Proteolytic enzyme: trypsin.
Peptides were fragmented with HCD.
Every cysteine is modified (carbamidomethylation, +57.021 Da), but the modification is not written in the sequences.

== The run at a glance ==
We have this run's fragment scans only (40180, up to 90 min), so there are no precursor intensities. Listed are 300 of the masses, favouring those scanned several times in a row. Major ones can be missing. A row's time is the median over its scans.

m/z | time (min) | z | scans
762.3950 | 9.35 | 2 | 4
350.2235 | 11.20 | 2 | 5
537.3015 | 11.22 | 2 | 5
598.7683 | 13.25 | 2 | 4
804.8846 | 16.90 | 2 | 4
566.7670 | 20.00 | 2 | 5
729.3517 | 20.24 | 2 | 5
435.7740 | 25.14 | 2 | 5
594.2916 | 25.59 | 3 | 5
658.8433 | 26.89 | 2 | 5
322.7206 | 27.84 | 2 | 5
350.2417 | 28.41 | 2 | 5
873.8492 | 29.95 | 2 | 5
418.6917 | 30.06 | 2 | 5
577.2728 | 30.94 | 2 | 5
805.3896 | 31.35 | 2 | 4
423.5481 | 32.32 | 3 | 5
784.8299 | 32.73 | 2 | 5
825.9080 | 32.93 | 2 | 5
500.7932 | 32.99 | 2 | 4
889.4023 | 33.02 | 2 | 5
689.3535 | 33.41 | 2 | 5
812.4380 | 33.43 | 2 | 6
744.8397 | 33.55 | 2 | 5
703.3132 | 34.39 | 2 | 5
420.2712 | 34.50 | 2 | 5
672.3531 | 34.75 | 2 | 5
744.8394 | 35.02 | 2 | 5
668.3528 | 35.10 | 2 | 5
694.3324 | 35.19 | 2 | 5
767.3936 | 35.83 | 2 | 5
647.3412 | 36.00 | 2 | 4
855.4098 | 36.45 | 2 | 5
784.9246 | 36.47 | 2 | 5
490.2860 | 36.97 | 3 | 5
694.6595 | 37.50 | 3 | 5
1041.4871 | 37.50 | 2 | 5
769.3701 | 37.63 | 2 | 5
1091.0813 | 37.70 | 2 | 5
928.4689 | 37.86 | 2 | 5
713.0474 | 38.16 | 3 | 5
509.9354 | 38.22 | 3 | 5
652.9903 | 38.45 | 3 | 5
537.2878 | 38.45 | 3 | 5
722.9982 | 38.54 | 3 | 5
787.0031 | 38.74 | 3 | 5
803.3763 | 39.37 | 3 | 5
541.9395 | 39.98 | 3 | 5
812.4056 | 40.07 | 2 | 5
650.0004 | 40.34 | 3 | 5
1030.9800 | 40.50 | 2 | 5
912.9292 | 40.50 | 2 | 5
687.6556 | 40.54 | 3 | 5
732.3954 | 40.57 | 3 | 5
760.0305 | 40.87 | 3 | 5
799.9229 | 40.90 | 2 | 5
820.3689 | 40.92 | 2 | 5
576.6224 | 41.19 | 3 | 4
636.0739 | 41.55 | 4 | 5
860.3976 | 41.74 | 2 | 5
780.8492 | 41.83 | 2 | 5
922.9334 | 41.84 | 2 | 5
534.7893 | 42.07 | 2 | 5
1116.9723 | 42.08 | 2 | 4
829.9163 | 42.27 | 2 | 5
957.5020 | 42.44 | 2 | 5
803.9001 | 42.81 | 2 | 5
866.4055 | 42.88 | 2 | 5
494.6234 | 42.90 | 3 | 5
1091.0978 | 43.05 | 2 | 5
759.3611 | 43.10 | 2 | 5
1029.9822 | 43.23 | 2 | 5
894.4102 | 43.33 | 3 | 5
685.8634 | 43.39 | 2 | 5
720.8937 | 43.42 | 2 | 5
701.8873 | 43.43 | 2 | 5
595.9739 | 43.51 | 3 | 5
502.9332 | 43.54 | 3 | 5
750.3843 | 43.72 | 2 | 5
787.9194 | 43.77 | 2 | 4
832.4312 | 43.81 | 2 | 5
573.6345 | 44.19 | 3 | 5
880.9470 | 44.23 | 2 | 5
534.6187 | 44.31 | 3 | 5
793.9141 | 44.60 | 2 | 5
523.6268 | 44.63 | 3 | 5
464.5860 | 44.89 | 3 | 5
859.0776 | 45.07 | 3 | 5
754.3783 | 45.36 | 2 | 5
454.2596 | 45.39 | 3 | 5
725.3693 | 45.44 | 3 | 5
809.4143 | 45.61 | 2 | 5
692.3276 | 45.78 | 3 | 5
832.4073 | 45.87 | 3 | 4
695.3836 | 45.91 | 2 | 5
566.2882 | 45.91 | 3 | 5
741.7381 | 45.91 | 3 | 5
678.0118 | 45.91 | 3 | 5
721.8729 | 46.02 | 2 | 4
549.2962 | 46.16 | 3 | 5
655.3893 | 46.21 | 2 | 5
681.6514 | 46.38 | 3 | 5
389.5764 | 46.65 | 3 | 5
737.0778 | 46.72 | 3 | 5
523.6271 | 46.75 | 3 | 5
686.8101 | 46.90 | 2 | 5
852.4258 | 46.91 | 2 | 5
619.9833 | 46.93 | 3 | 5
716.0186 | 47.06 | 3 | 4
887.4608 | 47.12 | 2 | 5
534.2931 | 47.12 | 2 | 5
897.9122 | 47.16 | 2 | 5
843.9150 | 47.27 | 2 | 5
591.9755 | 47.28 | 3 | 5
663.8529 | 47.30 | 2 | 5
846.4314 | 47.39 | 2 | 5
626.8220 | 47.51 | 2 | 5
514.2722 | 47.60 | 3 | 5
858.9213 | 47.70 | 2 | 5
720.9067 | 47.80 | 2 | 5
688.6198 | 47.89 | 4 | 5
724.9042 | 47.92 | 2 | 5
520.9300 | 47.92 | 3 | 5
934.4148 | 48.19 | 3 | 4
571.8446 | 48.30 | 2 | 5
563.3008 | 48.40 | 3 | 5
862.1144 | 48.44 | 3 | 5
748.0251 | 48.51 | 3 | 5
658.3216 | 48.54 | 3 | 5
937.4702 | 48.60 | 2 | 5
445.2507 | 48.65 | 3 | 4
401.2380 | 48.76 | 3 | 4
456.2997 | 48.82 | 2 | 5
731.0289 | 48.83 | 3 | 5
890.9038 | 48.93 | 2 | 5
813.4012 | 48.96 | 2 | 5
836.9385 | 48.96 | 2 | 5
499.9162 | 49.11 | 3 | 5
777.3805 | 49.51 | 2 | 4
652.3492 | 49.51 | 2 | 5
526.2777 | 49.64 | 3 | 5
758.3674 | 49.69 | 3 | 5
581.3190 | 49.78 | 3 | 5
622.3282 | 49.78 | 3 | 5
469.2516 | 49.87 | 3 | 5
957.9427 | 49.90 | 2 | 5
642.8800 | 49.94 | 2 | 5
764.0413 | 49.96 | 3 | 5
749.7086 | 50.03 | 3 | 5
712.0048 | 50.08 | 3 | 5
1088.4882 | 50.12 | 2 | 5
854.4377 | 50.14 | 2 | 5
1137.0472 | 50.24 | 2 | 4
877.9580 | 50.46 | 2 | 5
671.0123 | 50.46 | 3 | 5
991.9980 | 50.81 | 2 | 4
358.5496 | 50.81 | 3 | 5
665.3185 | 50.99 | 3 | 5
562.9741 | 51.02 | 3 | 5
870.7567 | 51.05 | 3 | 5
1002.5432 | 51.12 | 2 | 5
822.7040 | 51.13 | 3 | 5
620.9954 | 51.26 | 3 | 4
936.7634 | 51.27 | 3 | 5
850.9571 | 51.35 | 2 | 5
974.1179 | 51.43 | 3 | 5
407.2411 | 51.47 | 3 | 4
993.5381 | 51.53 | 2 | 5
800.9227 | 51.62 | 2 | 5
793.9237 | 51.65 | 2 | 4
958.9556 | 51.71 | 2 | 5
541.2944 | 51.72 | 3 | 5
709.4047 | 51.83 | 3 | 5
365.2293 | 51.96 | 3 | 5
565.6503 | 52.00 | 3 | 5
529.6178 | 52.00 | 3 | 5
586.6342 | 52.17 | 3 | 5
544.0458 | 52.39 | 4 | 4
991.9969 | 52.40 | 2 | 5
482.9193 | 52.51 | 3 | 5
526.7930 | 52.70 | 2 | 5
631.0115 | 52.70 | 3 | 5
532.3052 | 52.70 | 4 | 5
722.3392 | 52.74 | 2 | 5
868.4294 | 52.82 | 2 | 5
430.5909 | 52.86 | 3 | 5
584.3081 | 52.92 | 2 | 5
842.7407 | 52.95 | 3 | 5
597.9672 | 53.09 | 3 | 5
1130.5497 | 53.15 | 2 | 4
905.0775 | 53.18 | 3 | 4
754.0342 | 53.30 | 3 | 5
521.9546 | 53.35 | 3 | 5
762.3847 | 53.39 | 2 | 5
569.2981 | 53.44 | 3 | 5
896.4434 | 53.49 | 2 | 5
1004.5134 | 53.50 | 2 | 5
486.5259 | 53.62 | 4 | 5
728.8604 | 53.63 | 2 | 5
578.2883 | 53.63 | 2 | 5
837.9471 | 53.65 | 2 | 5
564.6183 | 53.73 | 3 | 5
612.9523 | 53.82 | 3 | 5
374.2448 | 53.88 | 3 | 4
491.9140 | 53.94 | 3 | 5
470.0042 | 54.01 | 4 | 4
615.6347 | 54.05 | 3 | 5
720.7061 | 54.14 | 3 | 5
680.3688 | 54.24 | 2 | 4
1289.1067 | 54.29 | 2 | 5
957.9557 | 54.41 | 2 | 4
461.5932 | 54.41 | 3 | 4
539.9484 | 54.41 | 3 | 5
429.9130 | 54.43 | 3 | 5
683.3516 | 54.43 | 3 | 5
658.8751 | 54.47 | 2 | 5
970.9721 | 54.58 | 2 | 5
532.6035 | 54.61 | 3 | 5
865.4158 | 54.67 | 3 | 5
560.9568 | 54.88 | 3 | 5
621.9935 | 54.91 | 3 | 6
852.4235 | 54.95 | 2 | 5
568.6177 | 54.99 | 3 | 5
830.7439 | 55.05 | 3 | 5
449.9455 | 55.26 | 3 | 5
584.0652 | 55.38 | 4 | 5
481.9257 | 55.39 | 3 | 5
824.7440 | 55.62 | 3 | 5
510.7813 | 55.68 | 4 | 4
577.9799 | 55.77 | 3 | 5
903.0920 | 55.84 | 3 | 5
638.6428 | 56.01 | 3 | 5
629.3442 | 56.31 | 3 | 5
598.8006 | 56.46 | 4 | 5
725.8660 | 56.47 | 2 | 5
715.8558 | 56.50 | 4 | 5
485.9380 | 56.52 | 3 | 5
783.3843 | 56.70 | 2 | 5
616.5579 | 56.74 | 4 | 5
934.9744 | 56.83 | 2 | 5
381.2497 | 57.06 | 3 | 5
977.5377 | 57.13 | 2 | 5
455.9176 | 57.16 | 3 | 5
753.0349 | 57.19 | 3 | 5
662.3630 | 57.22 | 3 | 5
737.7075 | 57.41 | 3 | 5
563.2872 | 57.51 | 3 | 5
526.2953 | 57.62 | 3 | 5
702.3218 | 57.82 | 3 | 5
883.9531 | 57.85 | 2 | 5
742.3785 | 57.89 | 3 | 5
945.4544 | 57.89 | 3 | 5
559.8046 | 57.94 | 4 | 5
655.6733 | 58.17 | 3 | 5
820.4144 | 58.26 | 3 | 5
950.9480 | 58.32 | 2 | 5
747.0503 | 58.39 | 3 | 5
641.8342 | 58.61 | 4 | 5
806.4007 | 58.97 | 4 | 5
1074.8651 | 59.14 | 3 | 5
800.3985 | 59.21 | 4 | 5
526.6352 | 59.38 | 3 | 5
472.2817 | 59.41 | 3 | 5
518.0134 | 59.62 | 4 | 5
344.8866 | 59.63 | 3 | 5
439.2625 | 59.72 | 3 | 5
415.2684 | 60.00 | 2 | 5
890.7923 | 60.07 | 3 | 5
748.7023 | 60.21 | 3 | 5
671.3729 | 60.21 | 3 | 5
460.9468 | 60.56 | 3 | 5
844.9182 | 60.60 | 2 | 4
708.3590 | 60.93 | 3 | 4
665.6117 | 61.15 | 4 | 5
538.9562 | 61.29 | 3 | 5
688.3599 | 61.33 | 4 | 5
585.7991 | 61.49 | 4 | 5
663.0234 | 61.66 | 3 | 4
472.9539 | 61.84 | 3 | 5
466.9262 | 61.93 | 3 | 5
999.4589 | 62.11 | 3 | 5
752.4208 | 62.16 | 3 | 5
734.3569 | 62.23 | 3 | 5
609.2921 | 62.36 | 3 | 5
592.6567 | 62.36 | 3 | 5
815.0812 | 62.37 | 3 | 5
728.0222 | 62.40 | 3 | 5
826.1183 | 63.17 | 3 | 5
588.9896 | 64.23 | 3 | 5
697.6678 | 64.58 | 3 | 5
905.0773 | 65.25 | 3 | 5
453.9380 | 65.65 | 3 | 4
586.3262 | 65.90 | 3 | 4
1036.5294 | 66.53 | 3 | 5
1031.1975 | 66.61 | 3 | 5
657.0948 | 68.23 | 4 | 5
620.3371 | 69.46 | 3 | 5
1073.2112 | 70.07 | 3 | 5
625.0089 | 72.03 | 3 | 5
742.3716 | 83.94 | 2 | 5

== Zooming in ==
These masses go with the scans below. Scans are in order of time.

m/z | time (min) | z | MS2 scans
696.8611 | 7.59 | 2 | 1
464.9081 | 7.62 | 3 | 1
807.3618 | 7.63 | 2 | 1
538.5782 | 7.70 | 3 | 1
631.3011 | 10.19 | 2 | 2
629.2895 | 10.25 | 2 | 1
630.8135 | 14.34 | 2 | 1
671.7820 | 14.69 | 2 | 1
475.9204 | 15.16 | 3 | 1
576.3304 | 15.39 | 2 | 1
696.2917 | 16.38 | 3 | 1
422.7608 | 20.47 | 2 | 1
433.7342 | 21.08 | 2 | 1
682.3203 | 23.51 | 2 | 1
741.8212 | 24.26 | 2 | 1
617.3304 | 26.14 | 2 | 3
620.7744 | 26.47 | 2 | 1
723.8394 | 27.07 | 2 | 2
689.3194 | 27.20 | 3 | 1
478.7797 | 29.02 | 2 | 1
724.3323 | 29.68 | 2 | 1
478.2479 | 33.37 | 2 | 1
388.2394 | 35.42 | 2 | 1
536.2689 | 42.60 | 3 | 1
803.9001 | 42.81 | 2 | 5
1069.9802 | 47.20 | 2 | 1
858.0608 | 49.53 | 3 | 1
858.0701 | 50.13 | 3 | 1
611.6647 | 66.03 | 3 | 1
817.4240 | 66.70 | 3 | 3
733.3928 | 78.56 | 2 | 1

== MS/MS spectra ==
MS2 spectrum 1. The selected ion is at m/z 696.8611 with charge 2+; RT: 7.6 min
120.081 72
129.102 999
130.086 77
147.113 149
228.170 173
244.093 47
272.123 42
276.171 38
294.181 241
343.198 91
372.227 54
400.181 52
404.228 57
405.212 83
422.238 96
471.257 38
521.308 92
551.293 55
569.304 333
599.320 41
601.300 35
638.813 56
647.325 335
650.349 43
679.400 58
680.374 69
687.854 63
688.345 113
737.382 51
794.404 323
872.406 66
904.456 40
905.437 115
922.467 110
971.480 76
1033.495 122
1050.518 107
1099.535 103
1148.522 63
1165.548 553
Interpreted peaks:
y1: 147.113
y2: 294.181
y3: 422.238
y4: 521.308
y5: 650.349
y6: 737.382
y7: 794.404
y8: 922.467
y9: 1050.518
y10: 1165.548
y11^2: 647.325
b2: 228.170
b3: 343.198
b4: 471.257
b5: 599.320
b8: 872.406
b9: 971.480
b10: 1099.535
y1-H2O: 129.102
y1-NH3: 130.086
y2-H2O: 276.171
y3-H2O: 404.228
y3-NH3: 405.212
y8-H2O: 904.456
y8-NH3: 905.437
y9-NH3: 1033.495
y10-NH3: 1148.522
y11-NH3^2: 638.813
precursor-H2O^2: 687.854
precursor-NH3^2: 688.345
internal-DQ: 244.093
imm(F): 120.081
Call: VKDQQGSEVQFK
Reliability: high, 99%

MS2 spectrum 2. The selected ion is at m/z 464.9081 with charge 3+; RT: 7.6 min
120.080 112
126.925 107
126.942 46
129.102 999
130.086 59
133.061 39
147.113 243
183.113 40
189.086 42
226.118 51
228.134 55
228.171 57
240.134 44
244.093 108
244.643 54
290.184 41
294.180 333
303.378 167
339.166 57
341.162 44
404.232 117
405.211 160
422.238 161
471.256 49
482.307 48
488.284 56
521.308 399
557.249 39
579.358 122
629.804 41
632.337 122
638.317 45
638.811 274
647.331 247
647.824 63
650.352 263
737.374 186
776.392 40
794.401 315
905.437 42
Same neutral mass as scan 1, at another charge and at about the same time. Shared peaks include scan 1's y1, y2, y3, y4, y5, y6, y7 and y11^2.
Interpreted peaks:
y1: 147.113
y2: 294.180
y3: 422.238
y4: 521.308
y5: 650.352
y6: 737.374
y7: 794.401
y11^2: 647.331
b2: 228.171
b4: 471.256
y1-H2O: 129.102
y1-NH3: 130.086
y3-H2O: 404.232
y3-NH3: 405.211
y5-H2O: 632.337
y7-H2O: 776.392
y8-NH3: 905.437
y11-NH3^2: 638.811
b6-H2O: 638.317
internal-VQ: 228.134
internal-DQ: 244.093
imm(F): 120.080
Call: VKDQQGSEVQFK
Reliability: high, 99%

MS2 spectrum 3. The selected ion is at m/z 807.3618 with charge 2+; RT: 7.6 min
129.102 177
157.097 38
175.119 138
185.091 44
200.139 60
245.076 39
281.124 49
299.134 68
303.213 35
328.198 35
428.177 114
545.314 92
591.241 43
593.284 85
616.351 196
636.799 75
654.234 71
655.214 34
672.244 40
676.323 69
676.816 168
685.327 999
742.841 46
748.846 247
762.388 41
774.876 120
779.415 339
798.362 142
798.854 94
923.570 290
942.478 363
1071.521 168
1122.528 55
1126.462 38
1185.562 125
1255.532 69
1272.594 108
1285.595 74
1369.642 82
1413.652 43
Interpreted peaks:
y1: 175.119
y2: 303.213
y4: 545.314
y5: 616.351
y6: 779.415
y7: 942.478
y8: 1071.521
y9: 1185.562
y9^2: 593.284
y10: 1272.594
y10^2: 636.799
y11: 1369.642
y11^2: 685.327
y12^2: 742.841
b2: 245.076
b6: 672.244
y6-NH3: 762.388
y11-H2O^2: 676.323
y11-NH3^2: 676.816
b6-H2O: 654.234
b6-NH3: 655.214
precursor-H2O^2: 798.362
precursor-NH3^2: 798.854
internal-PS-CO: 157.097
internal-PS: 185.091
internal-PSN-H2O: 281.124
internal-PSN: 299.134
internal-PSNE: 428.177
internal-PSNEY: 591.241
Call: EDPSNEYYANQKR
Reliability: high, 99%

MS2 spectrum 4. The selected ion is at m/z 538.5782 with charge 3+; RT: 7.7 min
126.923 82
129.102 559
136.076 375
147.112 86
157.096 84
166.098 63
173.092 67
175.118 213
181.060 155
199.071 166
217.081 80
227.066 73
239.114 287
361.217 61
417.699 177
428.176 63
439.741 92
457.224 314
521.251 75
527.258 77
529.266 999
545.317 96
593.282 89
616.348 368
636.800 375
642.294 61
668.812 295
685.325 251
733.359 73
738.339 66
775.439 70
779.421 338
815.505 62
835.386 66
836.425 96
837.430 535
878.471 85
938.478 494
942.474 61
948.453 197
The same neutral mass as scan 3, at another charge and at about the same time. The peaks in common include that scan's y1, y4, y5, y6, y7, y9^2, y10^2 and y11^2.
Interpreted peaks:
y1: 175.118
y4: 545.317
y5: 616.348
y6: 779.421
y7: 942.474
y9^2: 593.282
y10^2: 636.800
y11^2: 685.325
y8-H2O^2: 527.258
b2-H2O: 227.066
a2: 217.081
internal-PSNE: 428.176
imm(Y): 136.076
Call: EDPSNEYYANQKR
Reliability: high, 99%

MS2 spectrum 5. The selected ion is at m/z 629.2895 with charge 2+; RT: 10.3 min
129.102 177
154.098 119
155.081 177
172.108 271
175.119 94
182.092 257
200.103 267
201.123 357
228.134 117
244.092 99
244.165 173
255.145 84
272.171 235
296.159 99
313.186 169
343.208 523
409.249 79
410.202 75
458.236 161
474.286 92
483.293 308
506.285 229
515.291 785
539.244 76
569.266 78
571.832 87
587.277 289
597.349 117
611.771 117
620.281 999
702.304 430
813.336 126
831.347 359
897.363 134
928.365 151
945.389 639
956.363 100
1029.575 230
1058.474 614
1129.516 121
Interpreted peaks:
y1: 175.119
y2: 272.171
y3: 343.208
y4: 458.236
y5: 587.277
y6: 702.304
y7: 831.347
y8: 945.389
y9: 1058.474
y10: 1129.516
b2: 200.103
b3: 313.186
y2-NH3: 255.145
y5-H2O: 569.266
y7-H2O: 813.336
y8-NH3: 928.365
b2-H2O: 182.092
b3-NH3: 296.159
b4-NH3: 410.202
b5-NH3: 539.244
b8-H2O: 897.363
a2: 172.108
precursor-H2O^2: 620.281
internal-LN: 228.134
internal-NE: 244.092
Call: QALNEDEDAPR
Reliability: high, 99%

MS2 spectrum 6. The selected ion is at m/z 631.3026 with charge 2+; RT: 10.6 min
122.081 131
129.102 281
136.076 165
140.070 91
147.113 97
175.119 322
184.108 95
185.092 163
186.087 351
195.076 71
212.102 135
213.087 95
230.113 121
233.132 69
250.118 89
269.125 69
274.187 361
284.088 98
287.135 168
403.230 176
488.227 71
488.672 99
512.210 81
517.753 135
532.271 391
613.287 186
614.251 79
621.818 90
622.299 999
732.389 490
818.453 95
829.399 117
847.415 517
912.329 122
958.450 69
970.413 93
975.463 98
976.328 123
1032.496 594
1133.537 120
Interpreted peaks:
y1: 175.119
y2: 274.187
y3: 403.230
y4: 532.271
y6: 732.389
y7: 847.415
y9: 1032.496
y10: 1133.537
b2: 230.113
b3: 287.135
y7-H2O: 829.399
y8-NH3: 958.450
b2-H2O: 212.102
b2-NH3: 213.087
b3-H2O: 269.125
b5-H2O: 512.210
b9-H2O: 970.413
precursor-H2O^2: 622.299
internal-GQ: 186.087
Call: QTGQDTVEEVR
Reliability: high, 99%

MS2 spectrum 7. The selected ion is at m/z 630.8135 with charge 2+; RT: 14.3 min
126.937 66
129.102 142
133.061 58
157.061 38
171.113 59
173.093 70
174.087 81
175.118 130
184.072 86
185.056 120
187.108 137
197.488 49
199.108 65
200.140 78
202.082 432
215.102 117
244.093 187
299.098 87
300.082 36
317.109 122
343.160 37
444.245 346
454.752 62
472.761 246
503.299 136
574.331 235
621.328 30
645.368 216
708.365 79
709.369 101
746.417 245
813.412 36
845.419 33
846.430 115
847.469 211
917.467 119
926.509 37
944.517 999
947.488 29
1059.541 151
Interpreted peaks:
y1: 175.118
y5: 574.331
y6: 645.368
y7: 746.417
y8: 847.469
y9: 944.517
y9^2: 472.761
y10: 1059.541
b2: 202.082
b3: 317.109
y9-H2O: 926.509
b2-H2O: 184.072
b2-NH3: 185.056
b3-H2O: 299.098
b3-NH3: 300.082
a2: 174.087
internal-PT-CO: 171.113
internal-TA: 173.093
internal-PT: 199.108
Call: NSDPTTAASLQR
Reliability: high, 99%

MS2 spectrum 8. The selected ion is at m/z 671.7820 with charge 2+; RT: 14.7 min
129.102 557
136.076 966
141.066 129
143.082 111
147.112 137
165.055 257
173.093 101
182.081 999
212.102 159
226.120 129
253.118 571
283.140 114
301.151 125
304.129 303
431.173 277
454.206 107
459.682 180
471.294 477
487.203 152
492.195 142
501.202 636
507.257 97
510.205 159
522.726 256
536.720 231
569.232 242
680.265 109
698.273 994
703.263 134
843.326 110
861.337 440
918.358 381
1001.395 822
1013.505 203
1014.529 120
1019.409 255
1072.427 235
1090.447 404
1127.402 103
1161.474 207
Interpreted peaks:
y1: 182.081
y2: 253.118
b4: 454.206
b5: 569.232
b6: 698.273
b7: 861.337
b7^2: 431.173
b8: 918.358
b8^2: 459.682
b9: 1019.409
b9^2: 510.205
b10: 1090.447
b11: 1161.474
b6-H2O: 680.265
b7-H2O: 843.326
b9-H2O: 1001.395
b9-H2O^2: 501.202
b10-H2O: 1072.427
b10-H2O^2: 536.720
internal-AA: 143.082
internal-TA: 173.093
internal-GTAA: 301.151
imm(Y): 136.076
Call: HSTQDEYGTAAY
Reliability: high, 99%

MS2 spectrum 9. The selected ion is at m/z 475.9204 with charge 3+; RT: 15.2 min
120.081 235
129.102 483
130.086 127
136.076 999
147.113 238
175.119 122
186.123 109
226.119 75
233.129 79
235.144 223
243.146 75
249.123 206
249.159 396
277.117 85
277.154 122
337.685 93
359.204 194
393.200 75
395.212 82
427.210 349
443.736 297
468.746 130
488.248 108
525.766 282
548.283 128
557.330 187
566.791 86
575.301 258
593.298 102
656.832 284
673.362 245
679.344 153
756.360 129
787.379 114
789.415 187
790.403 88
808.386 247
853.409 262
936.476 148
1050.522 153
Interpreted peaks:
y1: 147.113
y6: 679.344
y7: 808.386
y8: 936.476
y8^2: 468.746
y9: 1050.522
y9^2: 525.766
y10^2: 575.301
y11^2: 656.832
b2: 277.154
y1-H2O: 129.102
y1-NH3: 130.086
y10-NH3^2: 566.791
a2: 249.159
internal-NK: 243.146
imm(Y): 136.076
Call: IYVNKECLTSAK
Reliability: high, 99%

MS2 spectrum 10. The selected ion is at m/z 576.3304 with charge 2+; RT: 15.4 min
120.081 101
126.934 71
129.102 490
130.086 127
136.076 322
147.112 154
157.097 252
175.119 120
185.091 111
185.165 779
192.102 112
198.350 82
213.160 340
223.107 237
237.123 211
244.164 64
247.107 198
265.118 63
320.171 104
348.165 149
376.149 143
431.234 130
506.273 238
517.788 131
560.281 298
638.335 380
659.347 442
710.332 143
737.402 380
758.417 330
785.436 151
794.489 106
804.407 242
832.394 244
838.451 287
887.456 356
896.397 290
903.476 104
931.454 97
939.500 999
Interpreted peaks:
y1: 147.112
y6: 638.335
y7: 737.402
y8: 838.451
y9: 939.500
b2: 213.160
y1-H2O: 129.102
y1-NH3: 130.086
y10-H2O^2: 517.788
a2: 185.165
Call: VLTTVTTTSTK
Reliability: high, 99%

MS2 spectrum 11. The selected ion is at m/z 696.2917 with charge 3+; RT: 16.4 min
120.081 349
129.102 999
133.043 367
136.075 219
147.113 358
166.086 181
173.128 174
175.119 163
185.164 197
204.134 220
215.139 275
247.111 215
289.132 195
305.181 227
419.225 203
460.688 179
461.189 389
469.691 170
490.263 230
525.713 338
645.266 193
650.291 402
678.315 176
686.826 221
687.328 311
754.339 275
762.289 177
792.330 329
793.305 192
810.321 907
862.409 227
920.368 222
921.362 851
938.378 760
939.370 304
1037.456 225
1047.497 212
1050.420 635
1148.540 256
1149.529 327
Interpreted peaks:
y1: 147.113
y2: 204.134
y3: 305.181
y4: 419.225
y5: 490.263
y6: 650.291
y7: 810.321
y8: 938.378
y8^2: 469.691
y9: 1037.456
b2: 289.132
b6: 645.266
b7: 792.330
b8: 921.362
b8^2: 461.189
b9: 1050.420
b9^2: 525.713
y1-H2O: 129.102
y7-NH3: 793.305
y8-H2O: 920.368
y8-H2O^2: 460.688
a1: 133.043
imm(F): 120.081
Call: CKPDGSFEEVQCCANTGK
Reliability: high, 99%

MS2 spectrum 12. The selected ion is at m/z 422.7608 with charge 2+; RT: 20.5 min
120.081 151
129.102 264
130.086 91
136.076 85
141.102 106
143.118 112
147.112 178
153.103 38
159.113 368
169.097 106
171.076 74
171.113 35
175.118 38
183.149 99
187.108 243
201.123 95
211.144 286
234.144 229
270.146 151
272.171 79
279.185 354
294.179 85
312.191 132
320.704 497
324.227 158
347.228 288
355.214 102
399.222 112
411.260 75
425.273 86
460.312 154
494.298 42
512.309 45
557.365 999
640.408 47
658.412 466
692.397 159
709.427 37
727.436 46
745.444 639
Interpreted peaks:
y1: 147.112
y2: 234.144
y3: 347.228
y4: 460.312
y5: 557.365
y5^2: 279.185
y6: 658.412
y7: 745.444
b2: 187.108
y1-H2O: 129.102
y1-NH3: 130.086
y6-H2O: 640.408
y6-H2O^2: 320.704
y7-H2O: 727.436
b2-H2O: 169.097
b3-H2O: 270.146
a2: 159.113
internal-PL-CO: 183.149
internal-IS: 201.123
internal-PL: 211.144
internal-TPL-H2O: 294.179
internal-TPL: 312.191
internal-PLI: 324.227
internal-STPL: 399.222
internal-PLIS: 411.260
internal-TPLI: 425.273
Call: VSTPLISK
Reliability: high, 99%

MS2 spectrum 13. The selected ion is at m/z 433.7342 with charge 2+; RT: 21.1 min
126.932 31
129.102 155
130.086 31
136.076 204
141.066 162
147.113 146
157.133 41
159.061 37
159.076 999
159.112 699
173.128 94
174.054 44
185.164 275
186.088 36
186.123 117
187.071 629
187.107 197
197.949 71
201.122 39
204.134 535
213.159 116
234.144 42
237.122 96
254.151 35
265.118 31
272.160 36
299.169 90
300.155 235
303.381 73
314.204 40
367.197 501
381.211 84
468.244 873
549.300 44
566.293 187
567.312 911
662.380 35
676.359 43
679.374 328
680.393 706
Interpreted peaks:
y1: 147.113
y2: 204.134
y3: 367.197
y4: 468.244
y5: 567.312
y6: 680.393
b2: 187.071
b3: 300.155
y1-H2O: 129.102
y1-NH3: 130.086
y2-H2O: 186.123
y2-NH3: 187.107
y5-H2O: 549.300
y6-H2O: 662.380
b4-H2O: 381.211
a2: 159.076
a3: 272.160
internal-VT-CO: 173.128
internal-LV-CO: 185.164
internal-VT: 201.122
internal-LV: 213.159
internal-TY-CO: 237.122
internal-TY: 265.118
imm(Y): 136.076
Call: DALVTYGK
Reliability: high, 99%

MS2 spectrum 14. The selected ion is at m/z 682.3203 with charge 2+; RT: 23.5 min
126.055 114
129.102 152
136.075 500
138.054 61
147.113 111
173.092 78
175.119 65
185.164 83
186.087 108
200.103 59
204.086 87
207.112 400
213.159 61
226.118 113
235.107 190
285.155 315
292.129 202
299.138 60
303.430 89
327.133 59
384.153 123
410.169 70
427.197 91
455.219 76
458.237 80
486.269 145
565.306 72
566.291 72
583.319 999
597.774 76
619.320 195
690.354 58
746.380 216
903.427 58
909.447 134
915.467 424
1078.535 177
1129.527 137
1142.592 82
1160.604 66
Interpreted peaks:
y1: 147.113
y4: 486.269
y5: 583.319
y6: 746.380
y7: 909.447
y9: 1129.527
b2: 235.107
b3: 292.129
y1-H2O: 129.102
y5-NH3: 566.291
a2: 207.112
internal-PQ: 226.118
internal-YY-CO: 299.138
internal-YY: 327.133
internal-YGY: 384.153
imm(Y): 136.075
Call: AYGYYYPPQNK
Reliability: high, 99%

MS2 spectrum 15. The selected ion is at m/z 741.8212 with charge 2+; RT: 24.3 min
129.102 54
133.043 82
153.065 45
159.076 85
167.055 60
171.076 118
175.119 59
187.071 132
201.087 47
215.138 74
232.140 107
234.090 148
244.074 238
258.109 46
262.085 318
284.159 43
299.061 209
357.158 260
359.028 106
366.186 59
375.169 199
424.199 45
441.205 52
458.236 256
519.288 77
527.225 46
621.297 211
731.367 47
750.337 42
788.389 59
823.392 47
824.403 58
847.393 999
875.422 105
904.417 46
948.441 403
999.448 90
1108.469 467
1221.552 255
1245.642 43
Interpreted peaks:
y1: 175.119
y2: 232.140
y4: 458.236
y5: 621.297
y6: 750.337
y7: 847.393
y7^2: 424.199
y8: 948.441
y9: 1108.469
y10: 1221.552
b2: 262.085
b3: 375.169
y4-NH3: 441.205
b2-H2O: 244.074
b3-H2O: 357.158
a1: 133.043
a2: 234.090
internal-EG-CO: 159.076
internal-EG: 187.071
internal-TL: 215.138
Call: CTLCTPEYPEGR
Reliability: high, 99%

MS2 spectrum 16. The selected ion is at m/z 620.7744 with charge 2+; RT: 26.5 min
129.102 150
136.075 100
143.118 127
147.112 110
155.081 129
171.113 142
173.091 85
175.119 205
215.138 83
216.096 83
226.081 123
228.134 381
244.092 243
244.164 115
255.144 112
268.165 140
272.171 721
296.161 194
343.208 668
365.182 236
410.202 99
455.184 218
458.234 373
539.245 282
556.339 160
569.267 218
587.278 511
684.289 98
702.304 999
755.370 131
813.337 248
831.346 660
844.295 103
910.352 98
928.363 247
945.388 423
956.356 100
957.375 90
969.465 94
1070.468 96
Compared with scan 5, this peptide measures about 17.03 Da lighter. Shared peaks include that scan's y1, y2, y3, y4, y5, y6, y7 and y8. Shifted by that mass: scan 5's b3 to 296.161.
Interpreted peaks:
y1: 175.119
y2: 272.171
y3: 343.208
y4: 458.234
y5: 587.278
y6: 702.304
y7: 831.346
y8: 945.388
b3: 296.161
b4: 410.202
b5: 539.245
y2-NH3: 255.144
y5-H2O: 569.267
y6-H2O: 684.289
y7-H2O: 813.337
y8-NH3: 928.363
a2: 155.081
a3: 268.165
internal-NE-CO: 216.096
internal-NE-H2O: 226.081
internal-LN: 228.134
internal-NE: 244.092
Call: [Gln->pyro-Glu]-QALNEDEDAPR
Reliability: high, 99%

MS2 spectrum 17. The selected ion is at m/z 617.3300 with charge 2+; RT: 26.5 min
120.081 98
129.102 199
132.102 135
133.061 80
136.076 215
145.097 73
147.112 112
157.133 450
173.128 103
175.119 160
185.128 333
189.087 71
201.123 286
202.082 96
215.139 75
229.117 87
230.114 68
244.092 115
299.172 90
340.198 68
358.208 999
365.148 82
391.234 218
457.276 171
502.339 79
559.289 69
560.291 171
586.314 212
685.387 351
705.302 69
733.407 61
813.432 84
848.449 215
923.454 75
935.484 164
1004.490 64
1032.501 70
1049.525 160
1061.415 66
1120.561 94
Interpreted peaks:
y1: 147.112
y4: 358.208
y5: 457.276
y6: 586.314
y7: 685.387
y8: 848.449
y9: 935.484
y10: 1049.525
y11: 1120.561
b2: 185.128
b3: 299.172
y1-H2O: 129.102
y4-H2O: 340.198
y10-NH3: 1032.501
a2: 157.133
internal-VE-CO: 201.123
internal-NS: 202.082
internal-VE: 229.117
internal-NSY: 365.148
imm(Y): 136.076
Call: LANSYVEVPGGK
Reliability: high, 99%

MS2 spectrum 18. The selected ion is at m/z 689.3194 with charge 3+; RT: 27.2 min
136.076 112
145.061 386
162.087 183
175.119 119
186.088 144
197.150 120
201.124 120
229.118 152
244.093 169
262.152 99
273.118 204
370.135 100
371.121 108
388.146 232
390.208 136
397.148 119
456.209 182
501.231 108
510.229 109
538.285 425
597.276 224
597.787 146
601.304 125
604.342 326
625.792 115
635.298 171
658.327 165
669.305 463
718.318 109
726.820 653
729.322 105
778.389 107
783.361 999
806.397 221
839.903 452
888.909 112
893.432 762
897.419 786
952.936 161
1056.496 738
Interpreted peaks:
y1: 175.119
y2: 262.152
y3: 390.208
y5: 604.342
y7: 806.397
y8: 893.432
y9: 1056.496
y10^2: 597.276
y11^2: 625.792
y12^2: 669.305
y13^2: 726.820
y14^2: 783.361
y15^2: 839.903
y16^2: 897.419
b2: 145.061
b3: 273.118
b4: 388.146
b5: 501.231
y13-NH3^2: 718.318
y16-NH3^2: 888.909
y17-NH3^2: 952.936
b4-H2O: 370.135
b4-NH3: 371.121
internal-GQ: 186.088
internal-DL-CO: 201.124
internal-DL: 229.118
internal-QD: 244.093
internal-DSGH: 397.148
imm(Y): 136.076
Call: SGQDLLDSGHYSSDTIQSR
Reliability: high, 99%

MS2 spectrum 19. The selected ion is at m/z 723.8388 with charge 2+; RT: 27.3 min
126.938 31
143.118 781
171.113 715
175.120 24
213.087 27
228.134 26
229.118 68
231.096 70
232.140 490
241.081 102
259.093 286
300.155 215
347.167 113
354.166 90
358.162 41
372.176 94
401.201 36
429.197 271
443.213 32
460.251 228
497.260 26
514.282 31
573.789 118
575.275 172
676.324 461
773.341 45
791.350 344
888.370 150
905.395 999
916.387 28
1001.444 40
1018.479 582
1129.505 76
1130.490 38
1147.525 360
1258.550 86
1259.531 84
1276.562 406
Interpreted peaks:
y1: 175.120
y2: 232.140
y3: 347.167
y4: 460.251
y5: 575.275
y6: 676.324
y7: 791.350
y8: 905.395
y9: 1018.479
y10: 1147.525
y11: 1276.562
b2: 171.113
b3: 300.155
b4: 429.197
y7-H2O: 773.341
y8-NH3: 888.370
y9-NH3: 1001.444
y10-H2O: 1129.505
y10-NH3: 1130.490
y11-H2O: 1258.550
y11-NH3: 1259.531
a2: 143.118
a4: 401.201
internal-LN: 228.134
internal-VE: 229.118
internal-EE-CO: 231.096
internal-EE-H2O: 241.081
internal-EE: 259.093
internal-EEL-H2O: 354.166
internal-VEE: 358.162
internal-EEL: 372.176
Call: AVEELNDTDLDGR
Reliability: high, 99%

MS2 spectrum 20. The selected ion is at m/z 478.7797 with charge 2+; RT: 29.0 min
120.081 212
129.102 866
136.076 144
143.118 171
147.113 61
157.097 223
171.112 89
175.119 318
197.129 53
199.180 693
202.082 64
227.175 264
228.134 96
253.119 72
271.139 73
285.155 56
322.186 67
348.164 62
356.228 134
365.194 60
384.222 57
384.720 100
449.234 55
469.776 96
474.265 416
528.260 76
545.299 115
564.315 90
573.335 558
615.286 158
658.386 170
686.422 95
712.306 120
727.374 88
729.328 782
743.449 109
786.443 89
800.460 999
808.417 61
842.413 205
Interpreted peaks:
y1: 175.119
y4: 474.265
y5: 573.335
y6: 686.422
y8: 800.460
b2: 157.097
b4: 271.139
b5: 384.222
a2: 129.102
a5: 356.228
precursor-H2O^2: 469.776
internal-GI-CO: 143.118
internal-GI: 171.112
internal-GGI: 228.134
Call: GVGGIVGIER
Reliability: high, 99%

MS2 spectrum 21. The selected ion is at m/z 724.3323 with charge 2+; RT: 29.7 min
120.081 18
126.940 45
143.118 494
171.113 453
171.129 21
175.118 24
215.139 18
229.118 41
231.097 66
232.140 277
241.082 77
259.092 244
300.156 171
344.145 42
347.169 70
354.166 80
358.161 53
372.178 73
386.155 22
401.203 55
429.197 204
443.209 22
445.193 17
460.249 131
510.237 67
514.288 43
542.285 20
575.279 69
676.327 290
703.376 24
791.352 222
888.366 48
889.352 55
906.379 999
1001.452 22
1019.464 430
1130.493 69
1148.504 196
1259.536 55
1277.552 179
Compared with scan 19, the neutral mass is about 0.99 Da heavier. The peaks in common include that scan's b4, y1, y2, y3, y4, y5, y6 and y7. Moved by the same mass: scan 19's y8 to 906.379, y9 to 1019.464, y10 to 1148.504, y11 to 1277.552.
Interpreted peaks:
y1: 175.118
y2: 232.140
y3: 347.169
y4: 460.249
y5: 575.279
y6: 676.327
y7: 791.352
y8: 906.379
y9: 1019.464
y9^2: 510.237
y10: 1148.504
y11: 1277.552
b2: 171.113
b3: 300.156
b4: 429.197
b5: 542.285
y8-H2O: 888.366
y8-NH3: 889.352
y9-H2O: 1001.452
y10-H2O: 1130.493
y11-H2O: 1259.536
a2: 143.118
a4: 401.203
a5: 514.288
internal-VE: 229.118
internal-EE-CO: 231.097
internal-EE-H2O: 241.082
internal-EE: 259.092
internal-LN[Deamidated]D: 344.145
internal-EEL-H2O: 354.166
internal-VEE: 358.161
internal-EEL: 372.178
internal-LN[Deamidated]DT: 445.193
Call: AVEELN[Deamidated]DTDLDGR
Reliability: high, 99%

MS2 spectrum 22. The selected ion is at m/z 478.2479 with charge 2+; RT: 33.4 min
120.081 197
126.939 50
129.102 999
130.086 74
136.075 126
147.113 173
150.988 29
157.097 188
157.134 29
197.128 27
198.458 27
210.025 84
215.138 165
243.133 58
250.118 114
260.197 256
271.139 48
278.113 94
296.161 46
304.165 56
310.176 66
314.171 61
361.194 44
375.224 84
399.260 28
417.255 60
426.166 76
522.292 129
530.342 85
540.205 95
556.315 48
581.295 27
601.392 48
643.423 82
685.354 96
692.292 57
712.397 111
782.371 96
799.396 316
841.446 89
Interpreted peaks:
y1: 147.113
y2: 260.197
y3: 375.224
y4: 522.292
y5: 685.354
y6: 799.396
b2: 157.097
b3: 271.139
y1-NH3: 130.086
y6-NH3: 782.371
a2: 129.102
internal-NY-CO: 250.118
internal-NY: 278.113
internal-YFD: 426.166
internal-NYFD: 540.205
imm(F): 120.081
imm(Y): 136.075
Call: GVNYFDIK
Reliability: high, 99%

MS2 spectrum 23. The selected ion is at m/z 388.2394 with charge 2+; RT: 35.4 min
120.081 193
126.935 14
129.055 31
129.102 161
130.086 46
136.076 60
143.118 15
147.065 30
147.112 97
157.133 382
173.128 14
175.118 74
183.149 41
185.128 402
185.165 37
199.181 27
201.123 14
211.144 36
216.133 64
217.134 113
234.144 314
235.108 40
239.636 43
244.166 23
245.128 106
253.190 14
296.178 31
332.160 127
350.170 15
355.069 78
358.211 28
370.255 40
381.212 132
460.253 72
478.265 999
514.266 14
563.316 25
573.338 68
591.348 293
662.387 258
Interpreted peaks:
y1: 147.112
y2: 234.144
y3: 381.212
y4: 478.265
y4^2: 239.636
y5: 591.348
y5^2: 296.178
y6: 662.387
b2: 185.128
y1-H2O: 129.102
y1-NH3: 130.086
y2-H2O: 216.133
y4-H2O: 460.253
y5-H2O: 573.338
a2: 157.133
internal-IP-CO: 183.149
internal-IP: 211.144
internal-PF-CO: 217.134
internal-FS: 235.108
internal-PF: 245.128
internal-PFS: 332.160
internal-IPF: 358.211
imm(F): 120.081
Call: LAIPFSK
Reliability: fairly high, 95%

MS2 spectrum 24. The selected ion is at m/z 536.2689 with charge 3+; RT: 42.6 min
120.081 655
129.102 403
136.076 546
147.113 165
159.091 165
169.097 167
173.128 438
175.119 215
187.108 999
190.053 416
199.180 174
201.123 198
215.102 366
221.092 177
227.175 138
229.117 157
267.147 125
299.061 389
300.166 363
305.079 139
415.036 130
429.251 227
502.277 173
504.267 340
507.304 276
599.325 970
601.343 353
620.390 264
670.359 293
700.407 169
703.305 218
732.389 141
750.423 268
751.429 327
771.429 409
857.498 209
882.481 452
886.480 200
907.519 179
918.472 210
Interpreted peaks:
y1: 175.119
y5: 502.277
y6: 599.325
y6^2: 300.166
y7: 670.359
y9: 918.472
b2: 215.102
a2: 187.108
imm(F): 120.081
Call: DVVEVM[Oxidation]FTAPAQGAR
Reliability: fairly high, 90%

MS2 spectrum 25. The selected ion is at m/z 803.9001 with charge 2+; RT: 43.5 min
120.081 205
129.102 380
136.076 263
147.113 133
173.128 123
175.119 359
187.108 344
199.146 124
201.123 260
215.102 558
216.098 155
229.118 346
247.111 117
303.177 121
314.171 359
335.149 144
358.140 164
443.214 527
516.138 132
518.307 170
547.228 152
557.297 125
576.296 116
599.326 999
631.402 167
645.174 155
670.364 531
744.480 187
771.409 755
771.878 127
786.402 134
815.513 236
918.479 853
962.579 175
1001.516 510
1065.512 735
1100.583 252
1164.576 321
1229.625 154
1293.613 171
The same neutral mass as scan 24, at another charge. The peaks in common include scan 24's b2, y1, y6, y7 and y9.
Interpreted peaks:
y1: 175.119
y3: 303.177
y6: 599.326
y7: 670.364
y8: 771.409
y9: 918.479
y10: 1065.512
y11: 1164.576
b2: 215.102
b3: 314.171
b4: 443.214
y10-CH4SO: 1001.516
y11-CH4SO: 1100.583
y12-CH4SO: 1229.625
a2: 187.108
internal-VE-CO: 201.123
internal-VE: 229.118
internal-VM[Oxidation]: 247.111
imm(F): 120.081
Call: DVVEVM[Oxidation]FTAPAQGAR
Reliability: high, 99%

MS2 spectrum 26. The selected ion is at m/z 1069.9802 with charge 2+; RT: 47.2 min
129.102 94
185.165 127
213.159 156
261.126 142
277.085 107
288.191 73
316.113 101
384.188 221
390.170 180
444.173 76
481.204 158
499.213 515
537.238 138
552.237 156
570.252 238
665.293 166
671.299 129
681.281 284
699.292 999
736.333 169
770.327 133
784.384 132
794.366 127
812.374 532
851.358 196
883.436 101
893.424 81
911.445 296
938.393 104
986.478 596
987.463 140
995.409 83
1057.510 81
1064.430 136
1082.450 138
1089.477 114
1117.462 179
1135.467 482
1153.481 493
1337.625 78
Interpreted peaks:
y3: 288.191
y10: 986.478
y11: 1057.510
b2: 261.126
b3: 390.170
b4: 537.238
b5: 665.293
b6: 736.333
b7: 851.358
b8: 938.393
b9: 995.409
b10: 1082.450
b11: 1153.481
b10-H2O: 1064.430
b11-CH4SO: 1089.477
b11-H2O: 1135.467
internal-DAE: 316.113
internal-PGTQ: 384.188
internal-QDAE: 444.173
internal-PGTQD: 499.213
internal-PGTQDA: 570.252
Call: LM[Oxidation]EFQADSGSAPGTQDAEIVG
Reliability: high, 99%

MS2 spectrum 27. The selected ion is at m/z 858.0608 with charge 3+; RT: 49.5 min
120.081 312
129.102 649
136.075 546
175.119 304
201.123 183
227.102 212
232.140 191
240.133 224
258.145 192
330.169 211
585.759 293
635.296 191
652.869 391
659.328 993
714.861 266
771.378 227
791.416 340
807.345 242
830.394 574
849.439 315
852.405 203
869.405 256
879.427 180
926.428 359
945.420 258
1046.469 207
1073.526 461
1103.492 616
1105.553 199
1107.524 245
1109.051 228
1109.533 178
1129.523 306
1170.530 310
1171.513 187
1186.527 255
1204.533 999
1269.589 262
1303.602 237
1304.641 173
Interpreted peaks:
y1: 175.119
y2: 232.140
y6: 659.328
y6^2: 330.169
y8: 830.394
y9: 945.420
y10: 1046.469
y11: 1103.492
y12: 1204.533
y13: 1303.602
y17^2: 852.405
b7: 869.405
b8: 926.428
b10: 1170.530
b10^2: 585.759
b11: 1269.589
b11^2: 635.296
y12-H2O: 1186.527
internal-VT: 201.123
internal-VTG-H2O: 240.133
internal-VTG: 258.145
imm(Y): 136.075
Call: KIEYDGYGPM[Oxidation]VVTGTDGNPGCLGR
Reliability: fairly high, 90%

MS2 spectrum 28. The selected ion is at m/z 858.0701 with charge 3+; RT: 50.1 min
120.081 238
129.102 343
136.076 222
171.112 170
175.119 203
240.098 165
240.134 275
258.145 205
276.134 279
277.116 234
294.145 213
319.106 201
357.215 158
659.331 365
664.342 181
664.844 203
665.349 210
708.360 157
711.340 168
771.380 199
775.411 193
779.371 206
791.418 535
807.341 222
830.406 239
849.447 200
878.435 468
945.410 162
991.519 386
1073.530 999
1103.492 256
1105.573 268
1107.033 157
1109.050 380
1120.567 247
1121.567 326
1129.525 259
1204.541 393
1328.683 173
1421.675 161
The same precursor as scan 27. The peaks in common include that scan's y1, y6, y8, y9, y11 and y12.
Interpreted peaks:
y1: 175.119
y6: 659.331
y8: 830.406
y9: 945.410
y11: 1103.492
y12: 1204.541
imm(Y): 136.076
Call: KIEYDGYGPM[Oxidation]VVTGTDGNPGCLGR
Reliability: fairly high, 90%
Looks chimeric with: ASVVAPSGDEKEAQVSNLGGGNFAIR (3+), giving b3 258.145, b4 357.215, y8 791.418, y11 1105.573

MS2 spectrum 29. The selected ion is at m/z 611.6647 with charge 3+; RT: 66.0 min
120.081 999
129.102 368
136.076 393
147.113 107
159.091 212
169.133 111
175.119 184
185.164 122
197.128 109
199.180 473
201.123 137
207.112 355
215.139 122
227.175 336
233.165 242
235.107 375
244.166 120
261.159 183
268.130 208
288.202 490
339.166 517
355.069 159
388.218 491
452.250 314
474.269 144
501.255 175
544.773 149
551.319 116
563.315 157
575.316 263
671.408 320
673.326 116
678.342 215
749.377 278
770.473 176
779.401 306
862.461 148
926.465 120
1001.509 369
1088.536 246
Interpreted peaks:
y1: 147.113
y2: 244.166
y9: 1001.509
y9^2: 501.255
y10: 1088.536
y10^2: 544.773
y12^2: 673.326
b2: 227.175
y1-H2O: 129.102
a2: 199.180
imm(F): 120.081
imm(W): 159.091
Call: LLFIAWSPDTCGVKPK selected as M+1
Reliability: fairly high, 90%

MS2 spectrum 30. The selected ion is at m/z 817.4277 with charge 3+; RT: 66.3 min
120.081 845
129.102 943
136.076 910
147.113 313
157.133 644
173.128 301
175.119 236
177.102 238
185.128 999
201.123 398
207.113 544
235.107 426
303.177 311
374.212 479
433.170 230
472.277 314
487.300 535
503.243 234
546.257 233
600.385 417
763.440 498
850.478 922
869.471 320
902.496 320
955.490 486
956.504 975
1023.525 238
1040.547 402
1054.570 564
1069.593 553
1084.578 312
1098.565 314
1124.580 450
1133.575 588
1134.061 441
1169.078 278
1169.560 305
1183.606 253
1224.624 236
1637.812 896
Interpreted peaks:
y1: 175.119
y3: 303.177
y4: 374.212
y5: 487.300
y6: 600.385
y7: 763.440
y8: 850.478
y10: 1054.570
y11: 1183.606
y15: 1637.812
y18^2: 955.490
y20^2: 1040.547
y22^2: 1133.575
y23^2: 1169.078
b2: 185.128
y22-H2O^2: 1124.580
a2: 157.133
internal-LS-CO: 173.128
internal-LS: 201.123
internal-FS-CO: 207.113
internal-FS: 235.107
imm(F): 120.081
imm(Y): 136.076
Call: IAADGLSGKPLEDEGFSYLLAGAR
Reliability: high, 99%

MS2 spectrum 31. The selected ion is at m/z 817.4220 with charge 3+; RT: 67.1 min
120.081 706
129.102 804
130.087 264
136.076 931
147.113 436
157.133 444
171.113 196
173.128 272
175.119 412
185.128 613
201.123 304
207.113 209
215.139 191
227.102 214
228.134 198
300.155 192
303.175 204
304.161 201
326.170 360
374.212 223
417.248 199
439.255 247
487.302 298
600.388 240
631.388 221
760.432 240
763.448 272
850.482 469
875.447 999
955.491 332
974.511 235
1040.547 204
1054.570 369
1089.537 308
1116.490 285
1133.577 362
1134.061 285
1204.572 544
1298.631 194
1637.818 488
Same precursor as scan 30. Recurring here: that scan's y6, y7, y8, y10, y15, y18^2, y20^2 and y22^2.
Interpreted peaks:
y1: 175.119
y3: 303.175
y4: 374.212
y5: 487.302
y6: 600.388
y7: 763.448
y8: 850.482
y10: 1054.570
y12: 1298.631
y15: 1637.818
y18^2: 955.491
y20^2: 1040.547
y22^2: 1133.577
b2: 185.128
y21-NH3^2: 1089.537
a2: 157.133
internal-GL: 171.113
internal-LS-CO: 173.128
internal-LS: 201.123
imm(F): 120.081
imm(Y): 136.076
Call: IAADGLSGKPLEDEGFSYLLAGAR
Reliability: high, 99%

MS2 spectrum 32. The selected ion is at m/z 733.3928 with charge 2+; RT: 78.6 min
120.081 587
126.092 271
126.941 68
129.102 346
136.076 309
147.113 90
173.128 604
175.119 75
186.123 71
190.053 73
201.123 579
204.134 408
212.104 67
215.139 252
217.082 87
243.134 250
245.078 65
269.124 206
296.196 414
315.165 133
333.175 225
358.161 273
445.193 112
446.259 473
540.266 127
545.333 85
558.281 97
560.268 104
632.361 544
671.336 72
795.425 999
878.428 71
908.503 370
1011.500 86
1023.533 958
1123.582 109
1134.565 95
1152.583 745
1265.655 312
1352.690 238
Interpreted peaks:
y1: 147.113
y2: 204.134
y3: 333.175
y4: 446.259
y5: 545.333
y6: 632.361
y7: 795.425
y8: 908.503
y9: 1023.533
y10: 1152.583
y11: 1265.655
y12: 1352.690
b2: 201.123
b5: 558.281
y1-H2O: 129.102
y2-H2O: 186.123
y3-H2O: 315.165
y10-H2O: 1134.565
b3-H2O: 296.196
b5-H2O: 540.266
a2: 173.128
internal-LE-CO: 215.139
internal-ED-CO: 217.082
internal-LE: 243.134
internal-ED: 245.078
internal-LED: 358.161
internal-SLED: 445.193
imm(Y): 136.076
Call: LSLEDIYSVLEGK
Reliability: high, 99%

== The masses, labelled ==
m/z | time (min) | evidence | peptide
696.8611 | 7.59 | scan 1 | VKDQQGSEVQFK
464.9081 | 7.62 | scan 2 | VKDQQGSEVQFK
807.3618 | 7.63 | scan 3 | EDPSNEYYANQKR
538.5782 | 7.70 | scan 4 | EDPSNEYYANQKR
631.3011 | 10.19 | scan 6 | QTGQDTVEEVR
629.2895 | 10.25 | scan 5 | QALNEDEDAPR
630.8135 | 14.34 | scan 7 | NSDPTTAASLQR
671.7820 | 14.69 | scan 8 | HSTQDEYGTAAY
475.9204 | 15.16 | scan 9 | IYVNKECLTSAK
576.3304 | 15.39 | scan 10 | VLTTVTTTSTK
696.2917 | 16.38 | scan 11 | CKPDGSFEEVQCCANTGK
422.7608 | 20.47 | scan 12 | VSTPLISK
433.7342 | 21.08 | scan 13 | DALVTYGK
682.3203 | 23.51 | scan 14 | AYGYYYPPQNK
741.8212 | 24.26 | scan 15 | CTLCTPEYPEGR
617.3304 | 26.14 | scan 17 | LANSYVEVPGGK
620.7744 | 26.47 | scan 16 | [Gln->pyro-Glu]-QALNEDEDAPR
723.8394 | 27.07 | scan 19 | AVEELNDTDLDGR
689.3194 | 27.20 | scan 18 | SGQDLLDSGHYSSDTIQSR
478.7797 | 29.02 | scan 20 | GVGGIVGIER
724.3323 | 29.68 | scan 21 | AVEELN[Deamidated]DTDLDGR
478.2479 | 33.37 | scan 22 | GVNYFDIK
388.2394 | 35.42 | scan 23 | LAIPFSK
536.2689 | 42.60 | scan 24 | DVVEVM[Oxidation]FTAPAQGAR
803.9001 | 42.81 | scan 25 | DVVEVM[Oxidation]FTAPAQGAR
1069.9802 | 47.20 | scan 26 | LM[Oxidation]EFQADSGSAPGTQDAEIVG
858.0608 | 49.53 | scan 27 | KIEYDGYGPM[Oxidation]VVTGTDGNPGCLGR
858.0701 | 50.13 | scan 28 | KIEYDGYGPM[Oxidation]VVTGTDGNPGCLGR
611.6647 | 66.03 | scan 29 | LLFIAWSPDTCGVKPK selected as M+1
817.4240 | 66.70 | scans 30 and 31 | IAADGLSGKPLEDEGFSYLLAGAR
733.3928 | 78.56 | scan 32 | LSLEDIYSVLEGK